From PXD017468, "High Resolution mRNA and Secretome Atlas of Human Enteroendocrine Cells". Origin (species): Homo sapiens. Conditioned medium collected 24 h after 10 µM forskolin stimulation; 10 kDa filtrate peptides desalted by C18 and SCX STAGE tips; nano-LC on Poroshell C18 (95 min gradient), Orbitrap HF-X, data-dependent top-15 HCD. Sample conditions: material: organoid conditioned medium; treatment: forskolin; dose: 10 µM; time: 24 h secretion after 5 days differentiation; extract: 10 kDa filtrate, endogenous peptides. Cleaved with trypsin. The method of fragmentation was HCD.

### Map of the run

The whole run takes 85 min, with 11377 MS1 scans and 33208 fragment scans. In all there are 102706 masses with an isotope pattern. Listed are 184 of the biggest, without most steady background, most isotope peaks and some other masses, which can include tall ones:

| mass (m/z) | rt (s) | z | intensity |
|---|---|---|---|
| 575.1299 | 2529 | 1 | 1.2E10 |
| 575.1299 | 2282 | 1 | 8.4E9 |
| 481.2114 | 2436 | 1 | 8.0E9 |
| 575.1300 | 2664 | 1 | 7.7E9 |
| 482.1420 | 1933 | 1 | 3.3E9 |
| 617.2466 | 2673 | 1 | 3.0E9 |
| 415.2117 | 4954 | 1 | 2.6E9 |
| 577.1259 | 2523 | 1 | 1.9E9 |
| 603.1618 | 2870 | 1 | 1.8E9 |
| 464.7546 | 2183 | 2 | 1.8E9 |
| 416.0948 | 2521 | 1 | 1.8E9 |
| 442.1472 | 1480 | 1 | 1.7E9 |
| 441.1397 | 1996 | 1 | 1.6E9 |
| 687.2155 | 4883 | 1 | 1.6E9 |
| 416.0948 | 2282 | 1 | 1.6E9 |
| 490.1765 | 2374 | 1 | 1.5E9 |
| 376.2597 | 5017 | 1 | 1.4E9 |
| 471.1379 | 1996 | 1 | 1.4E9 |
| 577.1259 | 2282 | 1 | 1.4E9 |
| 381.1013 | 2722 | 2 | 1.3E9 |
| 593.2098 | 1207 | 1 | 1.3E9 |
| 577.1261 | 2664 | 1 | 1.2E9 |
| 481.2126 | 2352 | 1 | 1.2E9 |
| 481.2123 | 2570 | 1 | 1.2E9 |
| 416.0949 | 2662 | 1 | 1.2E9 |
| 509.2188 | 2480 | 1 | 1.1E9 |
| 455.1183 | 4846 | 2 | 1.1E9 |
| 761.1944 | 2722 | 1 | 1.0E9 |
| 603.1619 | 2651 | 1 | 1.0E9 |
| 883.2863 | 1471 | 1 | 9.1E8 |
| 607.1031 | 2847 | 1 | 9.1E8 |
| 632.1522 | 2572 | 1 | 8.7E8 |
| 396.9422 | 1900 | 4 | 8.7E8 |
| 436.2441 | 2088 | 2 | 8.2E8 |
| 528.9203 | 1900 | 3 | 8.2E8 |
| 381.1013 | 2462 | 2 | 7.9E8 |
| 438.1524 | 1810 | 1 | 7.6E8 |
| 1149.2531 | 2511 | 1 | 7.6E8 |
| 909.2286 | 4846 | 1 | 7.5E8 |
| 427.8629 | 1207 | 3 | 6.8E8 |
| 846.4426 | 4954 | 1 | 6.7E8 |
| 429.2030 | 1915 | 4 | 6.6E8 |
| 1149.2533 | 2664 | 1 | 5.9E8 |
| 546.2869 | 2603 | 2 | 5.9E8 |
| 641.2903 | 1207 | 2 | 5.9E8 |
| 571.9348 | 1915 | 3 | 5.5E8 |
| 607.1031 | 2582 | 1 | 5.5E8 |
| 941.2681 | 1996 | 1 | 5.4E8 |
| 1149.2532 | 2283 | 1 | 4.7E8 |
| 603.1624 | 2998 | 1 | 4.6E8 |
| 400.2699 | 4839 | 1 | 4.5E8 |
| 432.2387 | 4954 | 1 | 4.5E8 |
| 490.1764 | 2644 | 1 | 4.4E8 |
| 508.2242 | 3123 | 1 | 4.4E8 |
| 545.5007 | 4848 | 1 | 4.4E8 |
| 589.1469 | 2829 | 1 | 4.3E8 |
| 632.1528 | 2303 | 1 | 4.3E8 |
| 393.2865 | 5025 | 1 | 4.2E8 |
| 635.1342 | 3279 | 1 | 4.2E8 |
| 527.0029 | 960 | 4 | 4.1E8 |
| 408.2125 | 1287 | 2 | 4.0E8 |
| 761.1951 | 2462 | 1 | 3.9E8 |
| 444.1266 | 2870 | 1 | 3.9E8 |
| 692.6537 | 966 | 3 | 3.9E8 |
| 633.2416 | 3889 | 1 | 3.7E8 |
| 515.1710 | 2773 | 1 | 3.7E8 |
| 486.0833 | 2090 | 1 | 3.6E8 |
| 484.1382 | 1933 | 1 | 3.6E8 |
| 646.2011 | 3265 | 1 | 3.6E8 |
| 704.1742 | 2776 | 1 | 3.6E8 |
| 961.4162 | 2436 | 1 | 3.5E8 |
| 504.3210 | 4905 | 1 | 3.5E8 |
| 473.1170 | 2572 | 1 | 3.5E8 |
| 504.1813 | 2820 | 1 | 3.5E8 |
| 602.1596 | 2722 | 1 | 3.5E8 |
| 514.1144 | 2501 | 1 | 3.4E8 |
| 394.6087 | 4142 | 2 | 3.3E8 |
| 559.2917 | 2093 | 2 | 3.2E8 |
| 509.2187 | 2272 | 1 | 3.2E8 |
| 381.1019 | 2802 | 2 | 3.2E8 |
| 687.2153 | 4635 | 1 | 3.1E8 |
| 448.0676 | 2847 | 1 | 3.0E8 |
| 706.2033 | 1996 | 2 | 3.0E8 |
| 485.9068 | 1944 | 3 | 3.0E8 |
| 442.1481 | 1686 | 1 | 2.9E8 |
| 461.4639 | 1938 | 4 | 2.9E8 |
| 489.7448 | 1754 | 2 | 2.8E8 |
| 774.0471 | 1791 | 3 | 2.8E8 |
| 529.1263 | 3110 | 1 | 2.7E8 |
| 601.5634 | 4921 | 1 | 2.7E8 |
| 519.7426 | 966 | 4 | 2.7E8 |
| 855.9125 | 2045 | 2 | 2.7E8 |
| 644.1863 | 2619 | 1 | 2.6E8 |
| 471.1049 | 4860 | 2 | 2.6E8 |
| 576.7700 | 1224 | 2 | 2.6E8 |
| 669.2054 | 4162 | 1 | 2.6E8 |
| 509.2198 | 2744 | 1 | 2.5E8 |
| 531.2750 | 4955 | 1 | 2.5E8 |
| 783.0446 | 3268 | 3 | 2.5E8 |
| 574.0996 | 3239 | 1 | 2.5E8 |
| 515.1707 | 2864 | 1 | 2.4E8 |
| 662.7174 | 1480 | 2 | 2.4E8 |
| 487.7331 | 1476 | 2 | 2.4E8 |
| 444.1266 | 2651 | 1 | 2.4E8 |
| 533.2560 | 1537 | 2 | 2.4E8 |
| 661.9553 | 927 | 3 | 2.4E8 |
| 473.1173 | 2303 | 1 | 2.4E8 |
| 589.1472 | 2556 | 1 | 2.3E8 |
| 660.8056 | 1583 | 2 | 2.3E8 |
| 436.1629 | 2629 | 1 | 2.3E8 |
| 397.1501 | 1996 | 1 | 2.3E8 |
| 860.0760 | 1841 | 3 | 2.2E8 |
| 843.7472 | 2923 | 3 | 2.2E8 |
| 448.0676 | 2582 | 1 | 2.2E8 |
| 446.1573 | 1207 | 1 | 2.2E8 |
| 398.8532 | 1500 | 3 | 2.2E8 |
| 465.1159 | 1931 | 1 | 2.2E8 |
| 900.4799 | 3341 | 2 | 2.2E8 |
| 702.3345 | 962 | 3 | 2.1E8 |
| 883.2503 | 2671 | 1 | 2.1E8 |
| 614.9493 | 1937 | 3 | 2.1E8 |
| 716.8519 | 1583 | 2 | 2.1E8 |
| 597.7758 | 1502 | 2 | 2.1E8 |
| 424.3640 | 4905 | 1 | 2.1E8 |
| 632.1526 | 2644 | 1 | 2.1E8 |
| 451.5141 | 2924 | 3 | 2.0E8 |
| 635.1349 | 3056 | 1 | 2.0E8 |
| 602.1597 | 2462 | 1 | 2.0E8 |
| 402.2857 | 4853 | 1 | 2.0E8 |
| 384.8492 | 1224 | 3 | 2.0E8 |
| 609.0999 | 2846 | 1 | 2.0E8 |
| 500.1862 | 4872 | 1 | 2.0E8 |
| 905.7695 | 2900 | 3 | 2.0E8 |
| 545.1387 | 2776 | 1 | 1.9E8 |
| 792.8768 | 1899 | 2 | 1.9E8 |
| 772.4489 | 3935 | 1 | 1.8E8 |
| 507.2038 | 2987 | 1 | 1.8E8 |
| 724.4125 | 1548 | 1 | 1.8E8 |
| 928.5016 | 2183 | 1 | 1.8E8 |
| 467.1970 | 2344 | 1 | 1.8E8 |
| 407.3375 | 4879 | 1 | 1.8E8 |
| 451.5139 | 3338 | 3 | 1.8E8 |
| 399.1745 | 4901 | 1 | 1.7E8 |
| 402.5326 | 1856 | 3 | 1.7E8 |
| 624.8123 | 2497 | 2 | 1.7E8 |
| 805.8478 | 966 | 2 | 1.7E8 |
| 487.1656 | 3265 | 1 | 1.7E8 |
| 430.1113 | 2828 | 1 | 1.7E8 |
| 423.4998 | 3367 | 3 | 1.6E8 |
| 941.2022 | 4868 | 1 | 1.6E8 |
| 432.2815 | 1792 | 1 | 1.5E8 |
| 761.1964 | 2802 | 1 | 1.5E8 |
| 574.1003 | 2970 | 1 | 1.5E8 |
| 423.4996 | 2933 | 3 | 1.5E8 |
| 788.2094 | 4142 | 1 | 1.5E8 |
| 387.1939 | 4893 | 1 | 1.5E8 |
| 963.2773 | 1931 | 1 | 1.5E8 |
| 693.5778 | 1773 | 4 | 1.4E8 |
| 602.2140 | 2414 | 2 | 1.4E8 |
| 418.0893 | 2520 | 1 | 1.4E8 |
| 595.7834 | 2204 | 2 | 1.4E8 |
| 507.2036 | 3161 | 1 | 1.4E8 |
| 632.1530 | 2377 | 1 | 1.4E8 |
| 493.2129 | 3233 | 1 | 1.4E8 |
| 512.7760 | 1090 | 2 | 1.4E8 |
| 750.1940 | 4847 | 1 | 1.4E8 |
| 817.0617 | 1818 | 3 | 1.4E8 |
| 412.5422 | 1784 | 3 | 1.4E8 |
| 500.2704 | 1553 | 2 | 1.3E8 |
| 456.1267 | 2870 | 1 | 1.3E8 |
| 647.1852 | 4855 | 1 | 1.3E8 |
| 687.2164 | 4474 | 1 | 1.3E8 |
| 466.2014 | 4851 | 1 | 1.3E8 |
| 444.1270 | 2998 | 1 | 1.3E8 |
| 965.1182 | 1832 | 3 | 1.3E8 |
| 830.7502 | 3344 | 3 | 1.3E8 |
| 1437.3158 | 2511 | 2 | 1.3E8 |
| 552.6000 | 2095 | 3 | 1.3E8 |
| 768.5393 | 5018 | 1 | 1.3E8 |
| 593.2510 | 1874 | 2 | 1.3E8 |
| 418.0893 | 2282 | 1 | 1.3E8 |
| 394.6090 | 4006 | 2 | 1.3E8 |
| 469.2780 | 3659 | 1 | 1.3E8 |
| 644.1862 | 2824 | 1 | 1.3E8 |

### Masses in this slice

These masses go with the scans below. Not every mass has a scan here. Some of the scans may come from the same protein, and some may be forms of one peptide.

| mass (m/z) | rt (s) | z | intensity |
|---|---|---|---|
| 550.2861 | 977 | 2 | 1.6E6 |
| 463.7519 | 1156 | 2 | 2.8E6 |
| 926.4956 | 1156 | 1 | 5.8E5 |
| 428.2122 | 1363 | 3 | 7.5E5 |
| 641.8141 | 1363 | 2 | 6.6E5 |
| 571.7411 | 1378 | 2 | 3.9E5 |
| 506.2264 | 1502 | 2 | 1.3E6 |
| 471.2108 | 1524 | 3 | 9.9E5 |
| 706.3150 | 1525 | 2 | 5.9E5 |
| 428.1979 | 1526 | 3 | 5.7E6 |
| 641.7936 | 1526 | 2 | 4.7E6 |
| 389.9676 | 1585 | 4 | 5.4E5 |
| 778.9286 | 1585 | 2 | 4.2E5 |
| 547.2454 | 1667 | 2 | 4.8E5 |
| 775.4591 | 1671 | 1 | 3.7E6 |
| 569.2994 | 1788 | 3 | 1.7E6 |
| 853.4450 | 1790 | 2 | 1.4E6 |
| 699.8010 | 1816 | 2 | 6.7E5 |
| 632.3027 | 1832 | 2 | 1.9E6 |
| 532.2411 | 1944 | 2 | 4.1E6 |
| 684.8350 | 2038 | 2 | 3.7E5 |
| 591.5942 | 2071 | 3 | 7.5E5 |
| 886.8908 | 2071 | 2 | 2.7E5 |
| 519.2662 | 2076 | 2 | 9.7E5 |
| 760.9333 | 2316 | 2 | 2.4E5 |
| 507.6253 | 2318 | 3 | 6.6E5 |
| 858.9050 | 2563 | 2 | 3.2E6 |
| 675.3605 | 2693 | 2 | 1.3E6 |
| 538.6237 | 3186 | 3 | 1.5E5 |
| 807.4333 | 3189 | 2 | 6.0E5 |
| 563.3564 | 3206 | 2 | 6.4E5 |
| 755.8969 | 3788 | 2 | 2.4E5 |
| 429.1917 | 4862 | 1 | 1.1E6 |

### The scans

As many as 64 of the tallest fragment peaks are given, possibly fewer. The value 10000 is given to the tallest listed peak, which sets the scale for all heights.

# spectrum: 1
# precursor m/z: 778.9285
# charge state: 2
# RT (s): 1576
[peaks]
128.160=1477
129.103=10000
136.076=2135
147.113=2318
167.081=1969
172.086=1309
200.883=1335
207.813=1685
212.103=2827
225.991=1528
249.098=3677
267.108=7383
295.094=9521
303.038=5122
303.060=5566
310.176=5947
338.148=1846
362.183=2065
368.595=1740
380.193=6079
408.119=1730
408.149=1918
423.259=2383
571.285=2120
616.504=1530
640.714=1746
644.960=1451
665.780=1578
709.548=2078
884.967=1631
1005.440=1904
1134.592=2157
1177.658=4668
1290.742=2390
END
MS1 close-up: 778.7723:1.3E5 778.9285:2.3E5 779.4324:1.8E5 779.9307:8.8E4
Assignments: 147.113: y_1, 310.176: y_2, 423.259: y_3, 1177.658: y_10, 1290.742: y_11, 267.108: b_2, 380.193: b_3, 1134.592: b_10, 129.103: y_1-H2O, 249.098: b_2-H2O, 362.183: b_3-H2O, 136.076: immonium Y
Suggested sequence: EHLAKQDAQILYK [fairly high]

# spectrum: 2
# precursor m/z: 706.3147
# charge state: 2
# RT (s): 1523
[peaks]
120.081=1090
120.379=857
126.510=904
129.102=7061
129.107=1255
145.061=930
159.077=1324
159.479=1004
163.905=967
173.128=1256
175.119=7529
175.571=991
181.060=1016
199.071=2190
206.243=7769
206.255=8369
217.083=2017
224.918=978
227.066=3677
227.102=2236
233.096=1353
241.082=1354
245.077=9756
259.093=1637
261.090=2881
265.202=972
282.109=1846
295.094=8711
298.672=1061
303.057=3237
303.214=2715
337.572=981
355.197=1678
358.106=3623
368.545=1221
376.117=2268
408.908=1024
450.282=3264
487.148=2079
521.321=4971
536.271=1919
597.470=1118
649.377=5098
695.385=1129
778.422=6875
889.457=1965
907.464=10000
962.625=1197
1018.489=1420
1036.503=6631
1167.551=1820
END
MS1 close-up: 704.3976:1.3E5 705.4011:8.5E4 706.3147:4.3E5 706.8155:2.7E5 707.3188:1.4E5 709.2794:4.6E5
Assignments: 175.119: y_1, 303.214: y_2, 450.282: y_3, 521.321: y_4, 649.377: y_5, 778.422: y_6, 907.464: y_7, 1036.503: y_8, 1167.551: y_9, 245.077: b_2, 376.117: b_3, 889.457: y_7-H2O, 1018.489: y_8-H2O, 227.066: b_2-H2O, 358.106: b_3-H2O, 487.148: b_4-H2O, 217.083: a_2, 233.096: internal ME-CO, 241.082: internal EE-H2O, 259.093: internal EE, 261.090: internal ME, 120.081: immonium F
Suggested sequence: EDMEEEQAFKR [high]

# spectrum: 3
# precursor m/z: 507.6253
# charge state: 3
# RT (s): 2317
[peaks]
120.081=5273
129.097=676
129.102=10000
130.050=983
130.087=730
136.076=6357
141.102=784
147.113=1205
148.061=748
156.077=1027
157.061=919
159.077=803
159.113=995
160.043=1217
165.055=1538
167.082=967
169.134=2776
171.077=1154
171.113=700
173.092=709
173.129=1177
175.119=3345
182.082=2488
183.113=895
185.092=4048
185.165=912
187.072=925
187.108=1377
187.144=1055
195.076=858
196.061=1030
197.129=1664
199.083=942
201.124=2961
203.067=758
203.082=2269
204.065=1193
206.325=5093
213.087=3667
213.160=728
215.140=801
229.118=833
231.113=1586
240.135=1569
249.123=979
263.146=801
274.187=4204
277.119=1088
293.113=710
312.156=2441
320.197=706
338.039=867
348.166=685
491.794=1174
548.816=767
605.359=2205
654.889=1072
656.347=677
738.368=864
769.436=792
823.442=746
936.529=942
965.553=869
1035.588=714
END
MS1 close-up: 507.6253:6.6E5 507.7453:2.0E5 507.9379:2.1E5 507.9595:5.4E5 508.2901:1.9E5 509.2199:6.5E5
Assignments: 175.119: y_1, 274.187: y_2, 491.794: y_8++, 548.816: y_9++, 605.359: y_10++, 654.889: y_11++, 213.087: b_2, 312.156: b_3, 656.347: y_5-NH3, 769.436: y_6-NH3, 965.553: y_8-NH3, 195.076: b_2-H2O, 185.092: a_2
Suggested sequence: DPVLNPVLNREVR [high]

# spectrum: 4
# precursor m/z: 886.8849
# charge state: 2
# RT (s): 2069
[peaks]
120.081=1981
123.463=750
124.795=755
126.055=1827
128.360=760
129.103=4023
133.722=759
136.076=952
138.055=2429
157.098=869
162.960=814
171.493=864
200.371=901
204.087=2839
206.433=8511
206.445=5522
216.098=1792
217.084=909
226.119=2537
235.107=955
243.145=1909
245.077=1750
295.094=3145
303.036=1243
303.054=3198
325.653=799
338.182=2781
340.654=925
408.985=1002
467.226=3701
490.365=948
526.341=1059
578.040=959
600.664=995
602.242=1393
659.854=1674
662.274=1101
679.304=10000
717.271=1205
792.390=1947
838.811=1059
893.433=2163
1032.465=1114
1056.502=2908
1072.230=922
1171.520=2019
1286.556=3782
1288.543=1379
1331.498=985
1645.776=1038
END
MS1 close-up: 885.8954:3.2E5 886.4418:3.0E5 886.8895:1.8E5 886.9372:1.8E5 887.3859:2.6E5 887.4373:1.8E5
Assignments: 338.182: y_2, 467.226: y_3, 679.304: y_5, 792.390: y_6, 893.433: y_7, 1056.502: y_8, 1171.520: y_9, 1286.556: y_10, 245.077: b_2, 602.242: b_5, 717.271: b_6, 662.274: y_5-NH3, 1288.543: b_11-H2O, 217.084: a_2, 136.076: immonium Y
Suggested sequence: DENKDDYTIPDEYR [high]

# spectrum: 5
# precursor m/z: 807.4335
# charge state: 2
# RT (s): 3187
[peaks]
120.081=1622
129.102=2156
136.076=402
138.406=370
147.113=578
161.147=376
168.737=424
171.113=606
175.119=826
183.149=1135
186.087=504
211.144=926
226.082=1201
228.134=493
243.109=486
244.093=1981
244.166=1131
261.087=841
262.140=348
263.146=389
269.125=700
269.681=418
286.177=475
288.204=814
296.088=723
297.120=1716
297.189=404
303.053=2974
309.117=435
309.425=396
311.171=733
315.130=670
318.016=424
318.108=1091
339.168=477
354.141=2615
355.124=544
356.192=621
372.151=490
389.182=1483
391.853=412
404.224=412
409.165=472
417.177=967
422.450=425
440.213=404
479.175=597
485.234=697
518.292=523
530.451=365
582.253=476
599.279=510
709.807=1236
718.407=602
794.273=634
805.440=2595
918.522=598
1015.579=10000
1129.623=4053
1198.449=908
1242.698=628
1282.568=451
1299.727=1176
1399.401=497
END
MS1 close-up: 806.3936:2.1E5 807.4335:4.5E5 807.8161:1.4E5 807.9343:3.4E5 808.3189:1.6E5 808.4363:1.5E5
Assignments: 175.119: y_1, 288.204: y_2, 518.292: y_4, 718.407: y_6, 805.440: y_7, 918.522: y_8, 1015.579: y_9, 1129.623: y_10, 1242.698: y_11, 1299.727: y_12, 244.093: b_2, 315.130: b_3, 372.151: b_4, 485.234: b_5, 599.279: b_6, 226.082: b_2-H2O, 297.120: b_3-H2O, 354.141: b_4-H2O, 355.124: b_4-NH3, 582.253: b_6-NH3, 171.113: internal GL, 183.149: internal PI-CO, 186.087: internal NA, 211.144: internal PI, 228.134: internal LN, 243.109: internal NAG, 356.192: internal NAGL
Suggested sequence: ENAGLNPISTVTELR [high]

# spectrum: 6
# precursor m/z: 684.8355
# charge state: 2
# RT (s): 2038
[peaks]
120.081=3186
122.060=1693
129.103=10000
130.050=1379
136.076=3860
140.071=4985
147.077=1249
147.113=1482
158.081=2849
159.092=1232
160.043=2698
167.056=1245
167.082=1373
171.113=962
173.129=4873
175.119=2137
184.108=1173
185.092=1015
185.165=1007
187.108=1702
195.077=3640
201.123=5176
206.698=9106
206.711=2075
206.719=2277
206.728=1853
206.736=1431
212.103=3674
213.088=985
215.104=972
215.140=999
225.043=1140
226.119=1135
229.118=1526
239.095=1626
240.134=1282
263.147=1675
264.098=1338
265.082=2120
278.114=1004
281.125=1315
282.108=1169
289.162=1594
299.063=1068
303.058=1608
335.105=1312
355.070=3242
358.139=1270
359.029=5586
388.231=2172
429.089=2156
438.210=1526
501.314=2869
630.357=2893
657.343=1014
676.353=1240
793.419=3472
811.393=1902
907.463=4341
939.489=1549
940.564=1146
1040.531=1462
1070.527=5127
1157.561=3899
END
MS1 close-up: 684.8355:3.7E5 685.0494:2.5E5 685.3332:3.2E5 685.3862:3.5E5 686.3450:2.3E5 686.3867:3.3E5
Assignments: 175.119: y_1, 289.162: y_2, 388.231: y_3, 501.314: y_4, 630.357: y_5, 793.419: y_6, 907.463: y_7, 1070.527: y_8, 1157.561: y_9, 212.103: b_2, 195.077: b_2-NH3, 281.125: b_3-H2O, 282.108: b_3-NH3, 184.108: a_2, 136.076: immonium Y
Suggested sequence: NPSYNYEIVNR [high]

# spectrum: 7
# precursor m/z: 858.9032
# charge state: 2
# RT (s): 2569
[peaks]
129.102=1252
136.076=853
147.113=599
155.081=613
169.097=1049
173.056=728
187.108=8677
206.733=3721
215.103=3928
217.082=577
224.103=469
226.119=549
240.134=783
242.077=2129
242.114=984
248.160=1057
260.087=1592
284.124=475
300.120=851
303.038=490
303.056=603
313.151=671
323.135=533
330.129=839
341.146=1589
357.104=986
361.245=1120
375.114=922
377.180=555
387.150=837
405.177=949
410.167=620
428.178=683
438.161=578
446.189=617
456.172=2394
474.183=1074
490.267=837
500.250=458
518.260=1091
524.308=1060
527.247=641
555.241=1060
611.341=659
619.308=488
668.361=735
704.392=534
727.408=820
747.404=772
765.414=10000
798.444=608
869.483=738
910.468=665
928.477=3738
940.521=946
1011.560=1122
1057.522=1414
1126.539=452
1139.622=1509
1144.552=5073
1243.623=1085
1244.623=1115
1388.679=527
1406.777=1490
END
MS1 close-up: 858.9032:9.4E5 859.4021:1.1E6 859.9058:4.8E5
Assignments: 147.113: y_1, 248.160: y_2, 361.245: y_3, 524.308: y_4, 611.341: y_5, 668.361: y_6, 765.414: y_7, 928.477: y_8, 1057.522: y_9, 1144.552: y_10, 1243.623: y_11, 215.103: b_2, 330.129: b_3, 387.150: b_4, 474.183: b_5, 129.102: y_1-H2O, 747.404: y_7-H2O, 910.468: y_8-H2O, 1126.539: y_10-H2O, 456.172: b_5-H2O, 555.241: b_6-H2O, 187.108: a_2, 446.189: a_5, 155.081: internal PG, 173.056: internal DG, 217.082: internal SE, 224.103: internal PGS-H2O, 242.077: internal DGS-H2O, 242.114: internal PGS, 260.087: internal DGS, 405.177: internal YPGS, 518.260: internal PGSYL, 619.308: internal PGSYLT, 136.076: immonium Y, 1244.623: y_11 isotope
Suggested sequence: DVDGSVSEYPGSYLTK [high]

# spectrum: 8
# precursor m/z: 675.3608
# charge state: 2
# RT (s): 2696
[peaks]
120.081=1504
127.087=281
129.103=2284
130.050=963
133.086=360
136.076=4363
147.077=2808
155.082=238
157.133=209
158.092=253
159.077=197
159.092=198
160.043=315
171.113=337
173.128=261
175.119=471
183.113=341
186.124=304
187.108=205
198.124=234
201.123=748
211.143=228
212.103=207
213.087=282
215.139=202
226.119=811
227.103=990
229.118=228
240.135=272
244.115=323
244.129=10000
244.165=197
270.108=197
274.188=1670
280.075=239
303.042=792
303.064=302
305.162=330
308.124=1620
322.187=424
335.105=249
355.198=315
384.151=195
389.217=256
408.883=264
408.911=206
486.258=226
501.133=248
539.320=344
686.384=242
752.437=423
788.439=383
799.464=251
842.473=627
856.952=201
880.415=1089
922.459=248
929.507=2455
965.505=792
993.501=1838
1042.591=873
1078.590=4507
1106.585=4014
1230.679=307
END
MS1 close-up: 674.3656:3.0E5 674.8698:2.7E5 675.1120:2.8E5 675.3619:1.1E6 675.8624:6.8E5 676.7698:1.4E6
Assignments: 147.077: y_1, 244.129: y_2, 842.473: y_7, 929.507: y_8, 1042.591: y_9, 308.124: b_3, 880.415: b_8, 993.501: b_9, 1106.585: b_10, 130.050: y_1-NH3, 226.119: y_2-H2O, 227.103: y_2-NH3, 965.505: a_9, 1078.590: a_10, 173.128: internal LS-CO, 183.113: internal LS-H2O, 201.123: internal LS, 211.143: internal IP, 136.076: immonium Y
Suggested sequence: SGYLSSERLIPQ [high]

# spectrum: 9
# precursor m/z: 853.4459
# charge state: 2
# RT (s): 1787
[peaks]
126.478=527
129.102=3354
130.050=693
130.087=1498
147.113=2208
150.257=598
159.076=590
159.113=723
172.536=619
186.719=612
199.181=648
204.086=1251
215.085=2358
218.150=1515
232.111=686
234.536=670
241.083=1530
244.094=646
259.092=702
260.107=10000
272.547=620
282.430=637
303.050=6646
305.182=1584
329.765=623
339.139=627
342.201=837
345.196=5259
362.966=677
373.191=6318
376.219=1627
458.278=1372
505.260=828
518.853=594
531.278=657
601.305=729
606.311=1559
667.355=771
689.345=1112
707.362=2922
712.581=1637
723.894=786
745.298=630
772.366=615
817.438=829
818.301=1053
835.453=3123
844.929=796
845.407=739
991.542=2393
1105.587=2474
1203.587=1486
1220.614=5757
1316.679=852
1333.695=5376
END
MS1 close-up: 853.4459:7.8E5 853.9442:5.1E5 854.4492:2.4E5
Assignments: 147.113: y_1, 218.150: y_2, 305.182: y_3, 376.219: y_4, 505.260: y_5, 606.311: y_6, 707.362: y_7, 835.453: y_8, 991.542: y_10, 1105.587: y_11, 1220.614: y_12, 1333.695: y_13, 667.355: y_13++, 723.894: y_14++, 260.107: b_3, 373.191: b_4, 601.305: b_6, 772.366: b_8, 129.102: y_1-H2O, 130.087: y_1-NH3, 689.345: y_7-H2O, 817.438: y_8-H2O, 1203.587: y_12-NH3, 1316.679: y_13-NH3, 232.111: a_3, 345.196: a_4, 844.929: precursor-NH3++, 159.076: internal AS, 342.201: internal IID
Suggested sequence: AGMIIDNGVKTTEASAK [high]

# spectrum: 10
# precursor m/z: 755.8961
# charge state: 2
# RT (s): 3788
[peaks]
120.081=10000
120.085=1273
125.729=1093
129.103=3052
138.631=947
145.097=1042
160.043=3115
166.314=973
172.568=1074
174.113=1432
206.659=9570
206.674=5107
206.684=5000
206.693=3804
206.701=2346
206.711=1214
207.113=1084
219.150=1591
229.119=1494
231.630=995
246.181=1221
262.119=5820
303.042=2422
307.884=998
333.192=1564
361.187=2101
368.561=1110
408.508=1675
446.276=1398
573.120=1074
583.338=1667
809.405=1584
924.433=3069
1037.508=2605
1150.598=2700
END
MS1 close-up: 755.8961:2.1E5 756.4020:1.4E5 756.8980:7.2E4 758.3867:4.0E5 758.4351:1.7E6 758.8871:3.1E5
Assignments: 246.181: y_2, 809.405: y_7, 924.433: y_8, 1037.508: y_9, 1150.598: y_10, 262.119: b_3, 361.187: b_4, 129.103: y_1-H2O, 333.192: a_4, 120.081: immonium F
Suggested sequence: GGFVLLDGETFEVK [fairly high]

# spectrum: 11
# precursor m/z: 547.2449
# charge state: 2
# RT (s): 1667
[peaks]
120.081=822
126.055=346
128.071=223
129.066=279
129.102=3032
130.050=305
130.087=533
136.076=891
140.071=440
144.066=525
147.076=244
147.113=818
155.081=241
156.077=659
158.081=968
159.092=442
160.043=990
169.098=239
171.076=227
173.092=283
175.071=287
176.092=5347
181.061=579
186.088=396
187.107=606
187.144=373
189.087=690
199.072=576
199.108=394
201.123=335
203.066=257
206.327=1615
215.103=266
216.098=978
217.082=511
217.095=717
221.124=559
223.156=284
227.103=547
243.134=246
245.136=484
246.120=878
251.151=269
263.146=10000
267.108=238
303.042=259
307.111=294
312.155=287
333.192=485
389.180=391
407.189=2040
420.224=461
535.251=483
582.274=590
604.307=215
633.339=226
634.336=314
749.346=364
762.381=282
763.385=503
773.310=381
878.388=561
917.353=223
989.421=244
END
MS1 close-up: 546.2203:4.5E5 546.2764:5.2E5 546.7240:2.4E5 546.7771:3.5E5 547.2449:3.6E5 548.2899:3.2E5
Assignments: 147.113: y_1, 333.192: y_2, 420.224: y_3, 535.251: y_4, 749.346: y_6, 878.388: y_7, 216.098: b_2, 129.102: y_1-H2O, 130.087: y_1-NH3, 989.421: y_8-NH3, 199.072: b_2-NH3, 159.092: immonium W
Suggested sequence: SQEDVDSWK [fairly high]

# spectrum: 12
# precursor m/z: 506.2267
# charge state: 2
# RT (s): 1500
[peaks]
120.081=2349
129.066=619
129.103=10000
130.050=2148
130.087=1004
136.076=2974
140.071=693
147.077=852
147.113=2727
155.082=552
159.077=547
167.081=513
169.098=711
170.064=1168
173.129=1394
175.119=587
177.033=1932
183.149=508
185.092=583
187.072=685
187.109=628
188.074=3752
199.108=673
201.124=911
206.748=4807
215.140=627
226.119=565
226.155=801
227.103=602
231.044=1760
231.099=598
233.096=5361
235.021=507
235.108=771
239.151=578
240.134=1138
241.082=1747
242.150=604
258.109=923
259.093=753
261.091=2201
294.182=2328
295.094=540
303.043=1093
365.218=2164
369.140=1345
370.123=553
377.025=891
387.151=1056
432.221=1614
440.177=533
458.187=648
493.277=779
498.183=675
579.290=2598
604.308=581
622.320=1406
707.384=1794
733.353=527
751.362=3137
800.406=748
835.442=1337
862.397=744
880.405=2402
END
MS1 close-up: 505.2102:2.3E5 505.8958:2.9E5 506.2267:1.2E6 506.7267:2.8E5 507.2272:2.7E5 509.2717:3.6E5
Assignments: 147.113: y_1, 294.182: y_2, 365.218: y_3, 493.277: y_4, 622.320: y_5, 751.362: y_6, 880.405: y_7, 261.091: b_2, 129.103: y_1-H2O, 130.087: y_1-NH3, 604.308: y_5-H2O, 733.353: y_6-H2O, 862.397: y_7-H2O, 233.096: a_2, 369.140: internal EEQ-H2O, 387.151: internal EEQ, 458.187: internal EEQA, 120.081: immonium F
Suggested sequence: MEEEQAFK [high]

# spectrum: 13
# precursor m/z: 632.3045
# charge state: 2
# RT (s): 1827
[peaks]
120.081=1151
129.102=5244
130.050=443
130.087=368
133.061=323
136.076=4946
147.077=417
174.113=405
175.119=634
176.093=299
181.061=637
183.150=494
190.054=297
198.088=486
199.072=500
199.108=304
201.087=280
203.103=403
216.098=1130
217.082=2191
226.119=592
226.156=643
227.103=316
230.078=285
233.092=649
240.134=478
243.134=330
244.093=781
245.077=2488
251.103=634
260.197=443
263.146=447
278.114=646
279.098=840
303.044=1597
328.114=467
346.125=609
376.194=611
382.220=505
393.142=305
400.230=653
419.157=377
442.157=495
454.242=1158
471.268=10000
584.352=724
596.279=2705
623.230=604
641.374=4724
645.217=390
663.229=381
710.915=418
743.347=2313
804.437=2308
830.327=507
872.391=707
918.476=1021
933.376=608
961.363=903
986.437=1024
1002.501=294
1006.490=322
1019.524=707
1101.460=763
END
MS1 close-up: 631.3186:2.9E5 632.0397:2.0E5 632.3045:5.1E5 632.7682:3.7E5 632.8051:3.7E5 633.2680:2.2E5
Assignments: 471.268: y_4, 584.352: y_5, 641.374: y_6, 804.437: y_7, 918.476: y_8, 1019.524: y_9, 245.077: b_2, 346.125: b_3, 623.230: b_5, 454.242: y_4-NH3, 1002.501: y_9-NH3, 328.114: b_3-H2O, 442.157: b_4-H2O, 663.229: b_6-NH3, 217.082: a_2, 198.088: internal TN-H2O, 216.098: internal TN, 226.119: internal PQ, 278.114: internal NY, 382.220: internal PQR, 136.076: immonium Y
Suggested sequence: DETNYGIPQRA [high]

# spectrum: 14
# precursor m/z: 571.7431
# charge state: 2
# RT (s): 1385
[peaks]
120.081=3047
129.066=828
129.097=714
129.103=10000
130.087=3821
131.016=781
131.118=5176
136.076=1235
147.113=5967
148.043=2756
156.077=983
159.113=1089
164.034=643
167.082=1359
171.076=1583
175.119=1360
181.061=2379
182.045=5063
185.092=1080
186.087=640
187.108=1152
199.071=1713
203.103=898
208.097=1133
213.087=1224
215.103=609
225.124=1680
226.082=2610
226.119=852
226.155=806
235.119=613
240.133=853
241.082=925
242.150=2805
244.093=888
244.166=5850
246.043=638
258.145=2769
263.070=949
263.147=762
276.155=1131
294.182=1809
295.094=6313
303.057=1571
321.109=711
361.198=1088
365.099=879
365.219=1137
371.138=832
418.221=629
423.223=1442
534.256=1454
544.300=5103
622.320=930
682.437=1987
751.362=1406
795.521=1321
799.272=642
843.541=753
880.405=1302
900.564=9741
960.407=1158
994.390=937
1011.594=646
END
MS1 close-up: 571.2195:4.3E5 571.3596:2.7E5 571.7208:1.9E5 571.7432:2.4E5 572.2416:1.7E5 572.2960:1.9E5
Against scan 12, the neutral mass is about 131.03 Da heavier. Shared peaks include that scan's y_1, y_2, y_3, y_5, y_6 and y_7.
Assignments: 147.113: y_1, 294.182: y_2, 365.219: y_3, 622.320: y_5, 751.362: y_6, 880.405: y_7, 263.070: b_2, 129.103: y_1-H2O, 130.087: y_1-NH3, 199.071: b_2-CH4SO, 120.081: immonium F
Suggested sequence: DM[Oxidation]EEEQAFK [fairly high]

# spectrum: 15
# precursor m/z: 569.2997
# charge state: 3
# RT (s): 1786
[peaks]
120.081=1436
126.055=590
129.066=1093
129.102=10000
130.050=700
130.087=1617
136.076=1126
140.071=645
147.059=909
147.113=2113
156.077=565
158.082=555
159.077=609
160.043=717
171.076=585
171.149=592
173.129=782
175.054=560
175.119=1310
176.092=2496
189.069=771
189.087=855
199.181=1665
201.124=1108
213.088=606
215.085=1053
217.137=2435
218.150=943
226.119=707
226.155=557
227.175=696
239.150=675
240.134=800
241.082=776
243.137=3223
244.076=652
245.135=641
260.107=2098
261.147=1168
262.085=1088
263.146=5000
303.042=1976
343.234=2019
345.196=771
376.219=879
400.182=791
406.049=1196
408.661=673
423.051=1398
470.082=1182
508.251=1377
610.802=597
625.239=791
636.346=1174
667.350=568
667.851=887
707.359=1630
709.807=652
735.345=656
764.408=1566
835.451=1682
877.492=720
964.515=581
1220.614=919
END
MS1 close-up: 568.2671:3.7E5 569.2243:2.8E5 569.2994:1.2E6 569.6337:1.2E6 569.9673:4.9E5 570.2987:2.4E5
The same neutral mass as scan 9, in a different charge state and at about the same time. Recurring here: scan 9's b_3, y_1, y_2, y_4, y_7, y_8, y_12 and y_13++.
Assignments: 147.113: y_1, 218.150: y_2, 376.219: y_4, 707.359: y_7, 835.451: y_8, 1220.614: y_12, 667.350: y_13++, 129.066: b_2, 260.107: b_3, 129.102: y_1-H2O, 130.087: y_1-NH3, 201.124: y_2-NH3, 667.851: y_13++ isotope
Suggested sequence: AGMIIDNGVKTTEASAK [high]

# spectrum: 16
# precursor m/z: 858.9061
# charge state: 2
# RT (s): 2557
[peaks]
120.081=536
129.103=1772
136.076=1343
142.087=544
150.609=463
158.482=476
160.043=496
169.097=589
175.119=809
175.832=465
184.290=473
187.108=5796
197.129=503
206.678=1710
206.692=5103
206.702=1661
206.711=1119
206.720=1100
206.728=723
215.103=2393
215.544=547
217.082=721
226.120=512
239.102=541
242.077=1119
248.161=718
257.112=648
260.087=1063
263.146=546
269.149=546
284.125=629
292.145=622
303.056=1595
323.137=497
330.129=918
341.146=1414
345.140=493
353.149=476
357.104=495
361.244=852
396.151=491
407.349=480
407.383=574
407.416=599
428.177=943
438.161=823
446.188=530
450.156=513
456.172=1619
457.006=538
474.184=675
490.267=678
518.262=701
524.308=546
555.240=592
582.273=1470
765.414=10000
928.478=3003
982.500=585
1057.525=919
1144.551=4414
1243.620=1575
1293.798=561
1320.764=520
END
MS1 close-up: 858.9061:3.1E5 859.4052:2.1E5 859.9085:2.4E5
Same precursor as scan 7 and at about the same time. Recurring here: that scan's y_2, y_3, y_4, y_7, y_8, y_9, y_10 and y_11.
Assignments: 248.161: y_2, 361.244: y_3, 524.308: y_4, 765.414: y_7, 928.478: y_8, 1057.525: y_9, 1144.551: y_10, 1243.620: y_11, 215.103: b_2, 330.129: b_3, 474.184: b_5, 129.103: y_1-H2O, 456.172: b_5-H2O, 555.240: b_6-H2O, 187.108: a_2, 446.188: a_5, 217.082: internal SE, 242.077: internal DGS-H2O, 260.087: internal DGS, 518.262: internal PGSYL, 136.076: immonium Y
Suggested sequence: DVDGSVSEYPGSYLTK [high]

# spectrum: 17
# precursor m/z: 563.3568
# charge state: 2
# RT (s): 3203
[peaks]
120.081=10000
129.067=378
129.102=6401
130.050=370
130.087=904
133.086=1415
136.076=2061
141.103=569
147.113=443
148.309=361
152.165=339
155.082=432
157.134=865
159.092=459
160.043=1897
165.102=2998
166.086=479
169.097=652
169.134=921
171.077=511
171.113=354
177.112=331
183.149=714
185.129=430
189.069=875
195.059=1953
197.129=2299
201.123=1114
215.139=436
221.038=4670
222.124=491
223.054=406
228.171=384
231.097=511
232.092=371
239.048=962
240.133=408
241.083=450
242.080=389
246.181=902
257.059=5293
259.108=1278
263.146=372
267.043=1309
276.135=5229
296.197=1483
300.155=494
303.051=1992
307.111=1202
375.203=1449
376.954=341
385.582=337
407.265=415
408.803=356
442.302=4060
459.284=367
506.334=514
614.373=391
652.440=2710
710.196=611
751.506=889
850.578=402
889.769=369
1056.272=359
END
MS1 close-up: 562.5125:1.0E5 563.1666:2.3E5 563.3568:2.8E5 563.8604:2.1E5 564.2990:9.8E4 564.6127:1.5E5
Assignments: 147.113: y_1, 246.181: y_2, 442.302: y_4, 652.440: y_6, 751.506: y_7, 850.578: y_8, 276.135: b_2, 375.203: b_3, 129.102: y_1-H2O, 130.087: y_1-NH3, 228.171: y_2-H2O, 259.108: b_2-NH3, 296.197: internal VVP, 407.265: internal VPIP, 506.334: internal PIPVV, 120.081: immonium F
Suggested sequence: FQVVPIPVVK [high]

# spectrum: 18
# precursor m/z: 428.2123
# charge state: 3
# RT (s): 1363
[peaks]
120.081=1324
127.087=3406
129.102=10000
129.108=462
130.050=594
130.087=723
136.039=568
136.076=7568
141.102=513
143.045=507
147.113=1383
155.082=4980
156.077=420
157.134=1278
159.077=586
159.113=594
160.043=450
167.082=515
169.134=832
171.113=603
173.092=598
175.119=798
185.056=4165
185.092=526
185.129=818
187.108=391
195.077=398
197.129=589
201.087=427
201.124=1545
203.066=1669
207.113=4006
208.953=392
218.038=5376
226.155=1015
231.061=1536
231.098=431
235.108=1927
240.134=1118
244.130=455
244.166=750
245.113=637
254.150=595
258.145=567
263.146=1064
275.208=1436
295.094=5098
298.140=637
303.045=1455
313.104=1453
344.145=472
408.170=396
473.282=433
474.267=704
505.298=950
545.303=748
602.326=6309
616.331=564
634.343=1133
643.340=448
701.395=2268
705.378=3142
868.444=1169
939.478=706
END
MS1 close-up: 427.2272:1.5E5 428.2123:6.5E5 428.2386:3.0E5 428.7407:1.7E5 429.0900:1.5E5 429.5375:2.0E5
Assignments: 147.113: y_1, 275.208: y_2, 505.298: y_4, 634.343: y_5, 705.378: y_6, 868.444: y_7, 939.478: y_8, 231.061: b_2, 344.145: b_3, 129.102: y_1-H2O, 130.087: y_1-NH3, 616.331: y_5-H2O, 203.066: a_2, 136.076: immonium Y
Suggested sequence: DDLAYAETEKK [high]

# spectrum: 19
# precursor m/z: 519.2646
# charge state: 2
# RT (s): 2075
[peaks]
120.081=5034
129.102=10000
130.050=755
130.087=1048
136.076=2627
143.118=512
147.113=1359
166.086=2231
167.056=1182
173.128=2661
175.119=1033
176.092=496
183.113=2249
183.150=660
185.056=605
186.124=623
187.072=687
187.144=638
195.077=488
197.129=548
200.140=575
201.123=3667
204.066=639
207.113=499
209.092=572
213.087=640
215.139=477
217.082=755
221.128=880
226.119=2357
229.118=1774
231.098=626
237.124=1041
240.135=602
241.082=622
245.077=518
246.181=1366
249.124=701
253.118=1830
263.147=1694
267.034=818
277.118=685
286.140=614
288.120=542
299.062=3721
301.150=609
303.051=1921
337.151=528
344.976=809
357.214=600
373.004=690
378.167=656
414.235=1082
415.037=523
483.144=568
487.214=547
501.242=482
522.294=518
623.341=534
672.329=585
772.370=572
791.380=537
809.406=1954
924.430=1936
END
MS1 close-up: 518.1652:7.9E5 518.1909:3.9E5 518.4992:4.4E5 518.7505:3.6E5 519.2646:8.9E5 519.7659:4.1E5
Compared with scan 10, the neutral mass is about 473.26 Da lighter. The peaks in common include that scan's y_2, y_7 and y_8.
Assignments: 147.113: y_1, 246.181: y_2, 522.294: y_4, 623.341: y_5, 809.406: y_7, 924.430: y_8, 229.118: b_2, 286.140: b_3, 129.102: y_1-H2O, 130.087: y_1-NH3, 357.214: y_3-H2O, 201.123: a_2, 288.120: internal GET, 378.167: internal ETF, 120.081: immonium F
Suggested sequence: LDGETFEVK [high]

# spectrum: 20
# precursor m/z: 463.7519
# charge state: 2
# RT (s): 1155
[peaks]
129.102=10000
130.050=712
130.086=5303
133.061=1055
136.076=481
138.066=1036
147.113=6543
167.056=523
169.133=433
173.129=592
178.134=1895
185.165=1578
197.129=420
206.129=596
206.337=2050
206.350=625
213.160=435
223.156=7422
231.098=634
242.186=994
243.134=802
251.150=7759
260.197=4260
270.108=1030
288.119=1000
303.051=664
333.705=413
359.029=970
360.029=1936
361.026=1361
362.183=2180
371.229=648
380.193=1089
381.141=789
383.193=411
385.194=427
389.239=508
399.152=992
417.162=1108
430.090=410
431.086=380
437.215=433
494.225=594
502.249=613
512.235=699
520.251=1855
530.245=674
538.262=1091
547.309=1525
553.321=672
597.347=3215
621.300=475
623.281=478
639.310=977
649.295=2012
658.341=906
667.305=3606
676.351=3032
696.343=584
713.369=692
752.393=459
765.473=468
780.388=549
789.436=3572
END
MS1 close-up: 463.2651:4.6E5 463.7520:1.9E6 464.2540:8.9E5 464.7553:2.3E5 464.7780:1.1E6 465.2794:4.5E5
Assignments: 147.113: y_1, 260.197: y_2, 389.239: y_3, 547.309: y_5, 676.351: y_6, 789.436: y_7, 251.150: b_2, 380.193: b_3, 437.215: b_4, 538.262: b_5, 667.305: b_6, 780.388: b_7, 129.102: y_1-H2O, 130.086: y_1-NH3, 242.186: y_2-H2O, 371.229: y_3-H2O, 658.341: y_6-H2O, 362.183: b_3-H2O, 520.251: b_5-H2O, 649.295: b_6-H2O, 223.156: a_2, 639.310: a_6, 752.393: a_7, 231.098: internal TE, 243.134: internal LE, 270.108: internal EGT-H2O, 288.119: internal EGT, 417.162: internal EGTE
Suggested sequence: HLEGTELK [high]

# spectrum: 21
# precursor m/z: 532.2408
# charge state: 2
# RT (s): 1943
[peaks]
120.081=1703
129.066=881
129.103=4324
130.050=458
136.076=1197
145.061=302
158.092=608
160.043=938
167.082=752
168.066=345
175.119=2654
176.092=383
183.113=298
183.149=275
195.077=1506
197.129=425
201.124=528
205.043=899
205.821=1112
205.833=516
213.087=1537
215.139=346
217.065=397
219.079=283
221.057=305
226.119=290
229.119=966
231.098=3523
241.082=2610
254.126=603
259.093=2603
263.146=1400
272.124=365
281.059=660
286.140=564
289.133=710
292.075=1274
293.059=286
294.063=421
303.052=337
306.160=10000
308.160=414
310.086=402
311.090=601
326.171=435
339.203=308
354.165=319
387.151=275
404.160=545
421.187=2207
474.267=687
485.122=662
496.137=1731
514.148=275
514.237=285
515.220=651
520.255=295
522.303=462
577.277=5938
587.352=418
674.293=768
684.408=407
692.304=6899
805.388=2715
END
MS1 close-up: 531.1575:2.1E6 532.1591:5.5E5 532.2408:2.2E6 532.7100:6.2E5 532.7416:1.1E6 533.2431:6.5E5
Assignments: 175.119: y_1, 306.160: y_2, 421.187: y_3, 520.255: y_4, 577.277: y_5, 692.304: y_6, 805.388: y_7, 259.093: b_2, 158.092: y_1-NH3, 289.133: y_2-NH3, 404.160: y_3-NH3, 674.293: y_6-H2O, 241.082: b_2-H2O, 354.165: b_3-H2O, 231.098: a_2, 201.124: internal ID-CO, 229.119: internal ID, 272.124: internal DGV, 286.140: internal IDG, 387.151: internal DGVD
Suggested sequence: EEIDGVDMR [high]

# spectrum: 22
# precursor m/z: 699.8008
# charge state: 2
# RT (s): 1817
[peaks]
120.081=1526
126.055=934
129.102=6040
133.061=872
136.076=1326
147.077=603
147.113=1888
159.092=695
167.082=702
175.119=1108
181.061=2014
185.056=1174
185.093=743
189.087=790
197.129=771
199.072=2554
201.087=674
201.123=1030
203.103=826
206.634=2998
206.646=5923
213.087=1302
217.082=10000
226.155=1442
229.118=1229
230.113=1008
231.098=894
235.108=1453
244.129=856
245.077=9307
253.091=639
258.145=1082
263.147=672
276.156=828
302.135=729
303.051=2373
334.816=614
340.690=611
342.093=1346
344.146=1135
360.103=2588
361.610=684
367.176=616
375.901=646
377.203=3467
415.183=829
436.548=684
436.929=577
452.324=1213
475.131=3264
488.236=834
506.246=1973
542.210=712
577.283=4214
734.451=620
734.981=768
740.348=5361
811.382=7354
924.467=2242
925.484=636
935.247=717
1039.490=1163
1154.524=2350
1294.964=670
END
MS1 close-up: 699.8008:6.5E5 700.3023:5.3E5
Assignments: 147.113: y_1, 276.156: y_2, 377.203: y_3, 506.246: y_4, 577.283: y_5, 740.348: y_6, 811.382: y_7, 924.467: y_8, 1039.490: y_9, 1154.524: y_10, 245.077: b_2, 360.103: b_3, 475.131: b_4, 129.102: y_1-H2O, 258.145: y_2-H2O, 488.236: y_4-H2O, 342.093: b_3-H2O, 217.082: a_2, 201.087: internal AE, 201.123: internal DL-CO, 203.103: internal ET-CO, 213.087: internal ET-H2O, 229.118: internal DL, 231.098: internal ET, 235.108: internal AY, 302.135: internal AET, 344.146: internal DDL, 415.183: internal DDLA, 136.076: immonium Y
Suggested sequence: DEDDLAYAETEK [high]

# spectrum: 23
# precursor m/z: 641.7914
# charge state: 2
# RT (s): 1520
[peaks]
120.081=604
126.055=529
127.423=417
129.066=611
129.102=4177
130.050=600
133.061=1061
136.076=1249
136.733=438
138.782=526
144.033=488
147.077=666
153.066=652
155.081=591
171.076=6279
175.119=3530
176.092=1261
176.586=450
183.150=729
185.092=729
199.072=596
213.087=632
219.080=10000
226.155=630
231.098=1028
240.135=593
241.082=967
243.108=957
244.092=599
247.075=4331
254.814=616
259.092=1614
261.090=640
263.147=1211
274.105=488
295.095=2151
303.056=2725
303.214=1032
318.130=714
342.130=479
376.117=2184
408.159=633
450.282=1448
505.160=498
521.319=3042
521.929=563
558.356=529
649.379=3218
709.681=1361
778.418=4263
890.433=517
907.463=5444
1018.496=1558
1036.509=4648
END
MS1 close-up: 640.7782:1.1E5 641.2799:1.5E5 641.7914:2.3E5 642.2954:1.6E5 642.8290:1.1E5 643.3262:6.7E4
Against scan 2, the neutral mass is about 129.05 Da lighter. The two peak together, so the shorter may have broken off the longer in the ion source. Shared peaks include that scan's y_1, y_2, y_3, y_4, y_5, y_6, y_7 and y_8. Shifted by that mass: that scan's b_3 to 247.075 (b_2 here).
Assignments: 175.119: y_1, 303.214: y_2, 450.282: y_3, 521.319: y_4, 649.379: y_5, 778.418: y_6, 907.463: y_7, 1036.509: y_8, 247.075: b_2, 376.117: b_3, 505.160: b_4, 890.433: y_7-NH3, 1018.496: y_8-H2O, 219.080: a_2, 231.098: internal EE-CO, 241.082: internal EE-H2O, 259.092: internal EE, 261.090: internal ME, 120.081: immonium F
Suggested sequence: DMEEEQAFKR [high]

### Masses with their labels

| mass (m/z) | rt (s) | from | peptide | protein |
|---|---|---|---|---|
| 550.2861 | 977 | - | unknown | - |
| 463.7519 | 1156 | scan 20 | HLEGTELK | CEMIP |
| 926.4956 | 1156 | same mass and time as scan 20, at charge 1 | HLEGTELK | CEMIP |
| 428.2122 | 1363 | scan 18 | DDLAYAETEKK | DYNC1H1 |
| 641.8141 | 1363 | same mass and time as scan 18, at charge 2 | DDLAYAETEKK | DYNC1H1 |
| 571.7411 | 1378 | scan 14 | DM[Oxidation]EEEQAFK | HNRNPK |
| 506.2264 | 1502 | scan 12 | MEEEQAFK | HNRNPK |
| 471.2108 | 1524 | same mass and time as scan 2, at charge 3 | EDMEEEQAFKR | HNRNPK |
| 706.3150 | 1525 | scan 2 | EDMEEEQAFKR | HNRNPK |
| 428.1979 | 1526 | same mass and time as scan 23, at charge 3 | DMEEEQAFKR | HNRNPK |
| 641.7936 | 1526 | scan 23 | DMEEEQAFKR | HNRNPK |
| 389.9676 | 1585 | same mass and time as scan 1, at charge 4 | EHLAKQDAQILYK | ANXA3 |
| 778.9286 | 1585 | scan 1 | EHLAKQDAQILYK | ANXA3 |
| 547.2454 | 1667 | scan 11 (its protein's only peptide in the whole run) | SQEDVDSWK | DNM2 (or a close relative) (rests on one peptide) |
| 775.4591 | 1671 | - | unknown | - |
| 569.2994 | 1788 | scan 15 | AGMIIDNGVKTTEASAK | CEMIP |
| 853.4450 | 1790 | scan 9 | AGMIIDNGVKTTEASAK | CEMIP |
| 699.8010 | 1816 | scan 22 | DEDDLAYAETEK | DYNC1H1 |
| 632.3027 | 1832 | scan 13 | DETNYGIPQRA | RACK1 |
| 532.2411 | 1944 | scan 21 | EEIDGVDMR | CEMIP |
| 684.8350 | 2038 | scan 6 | NPSYNYEIVNR | DYNC1H1 |
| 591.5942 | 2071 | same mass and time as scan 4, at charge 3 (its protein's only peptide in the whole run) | DENKDDYTIPDEYR | MATR3 (rests on one peptide) |
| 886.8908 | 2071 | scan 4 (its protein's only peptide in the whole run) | DENKDDYTIPDEYR | MATR3 (rests on one peptide) |
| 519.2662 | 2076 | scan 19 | LDGETFEVK | SELENBP1 |
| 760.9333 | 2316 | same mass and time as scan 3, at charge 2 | DPVLNPVLNREVR | DYNC1H1 |
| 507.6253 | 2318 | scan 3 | DPVLNPVLNREVR | DYNC1H1 |
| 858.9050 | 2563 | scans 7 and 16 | DVDGSVSEYPGSYLTK | CEMIP |
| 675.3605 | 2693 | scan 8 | SGYLSSERLIPQ | EZR |
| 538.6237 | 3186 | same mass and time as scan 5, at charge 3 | ENAGLNPISTVTELR | CCT4 |
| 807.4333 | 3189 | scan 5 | ENAGLNPISTVTELR | CCT4 |
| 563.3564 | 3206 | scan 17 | FQVVPIPVVK | CEMIP |
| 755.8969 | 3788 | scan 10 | GGFVLLDGETFEVK | SELENBP1 |
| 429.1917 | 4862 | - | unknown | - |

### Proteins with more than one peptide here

- Scans 2, 12, 14 and 23: 4 peptides of Heterogeneous nuclear ribonucleoprotein K (HNRNPK, P61978). These scans cover residues 25-35 of its 463 residues.
- Scans 3, 6, 18 and 22: 4 peptides of Cytoplasmic dynein 1 heavy chain 1 (DYNC1H1, Q14204). These scans cover residues 3374-3384, 3642-3654 and 4351-4363 of its 4646 residues.
- Scans 7, 9, 15, 16, 17, 20 and 21: 5 peptides of Cell migration-inducing and hyaluronan-binding protein (CEMIP, Q8WUJ3). These scans cover residues 480-488, 538-545, 735-751, 960-975 and 1348-1357 of its 1361 residues.
- Scans 10 and 19: 2 peptides of Methanethiol oxidase (SELENBP1, Q13228). These scans cover residues 161-174 of its 472 residues.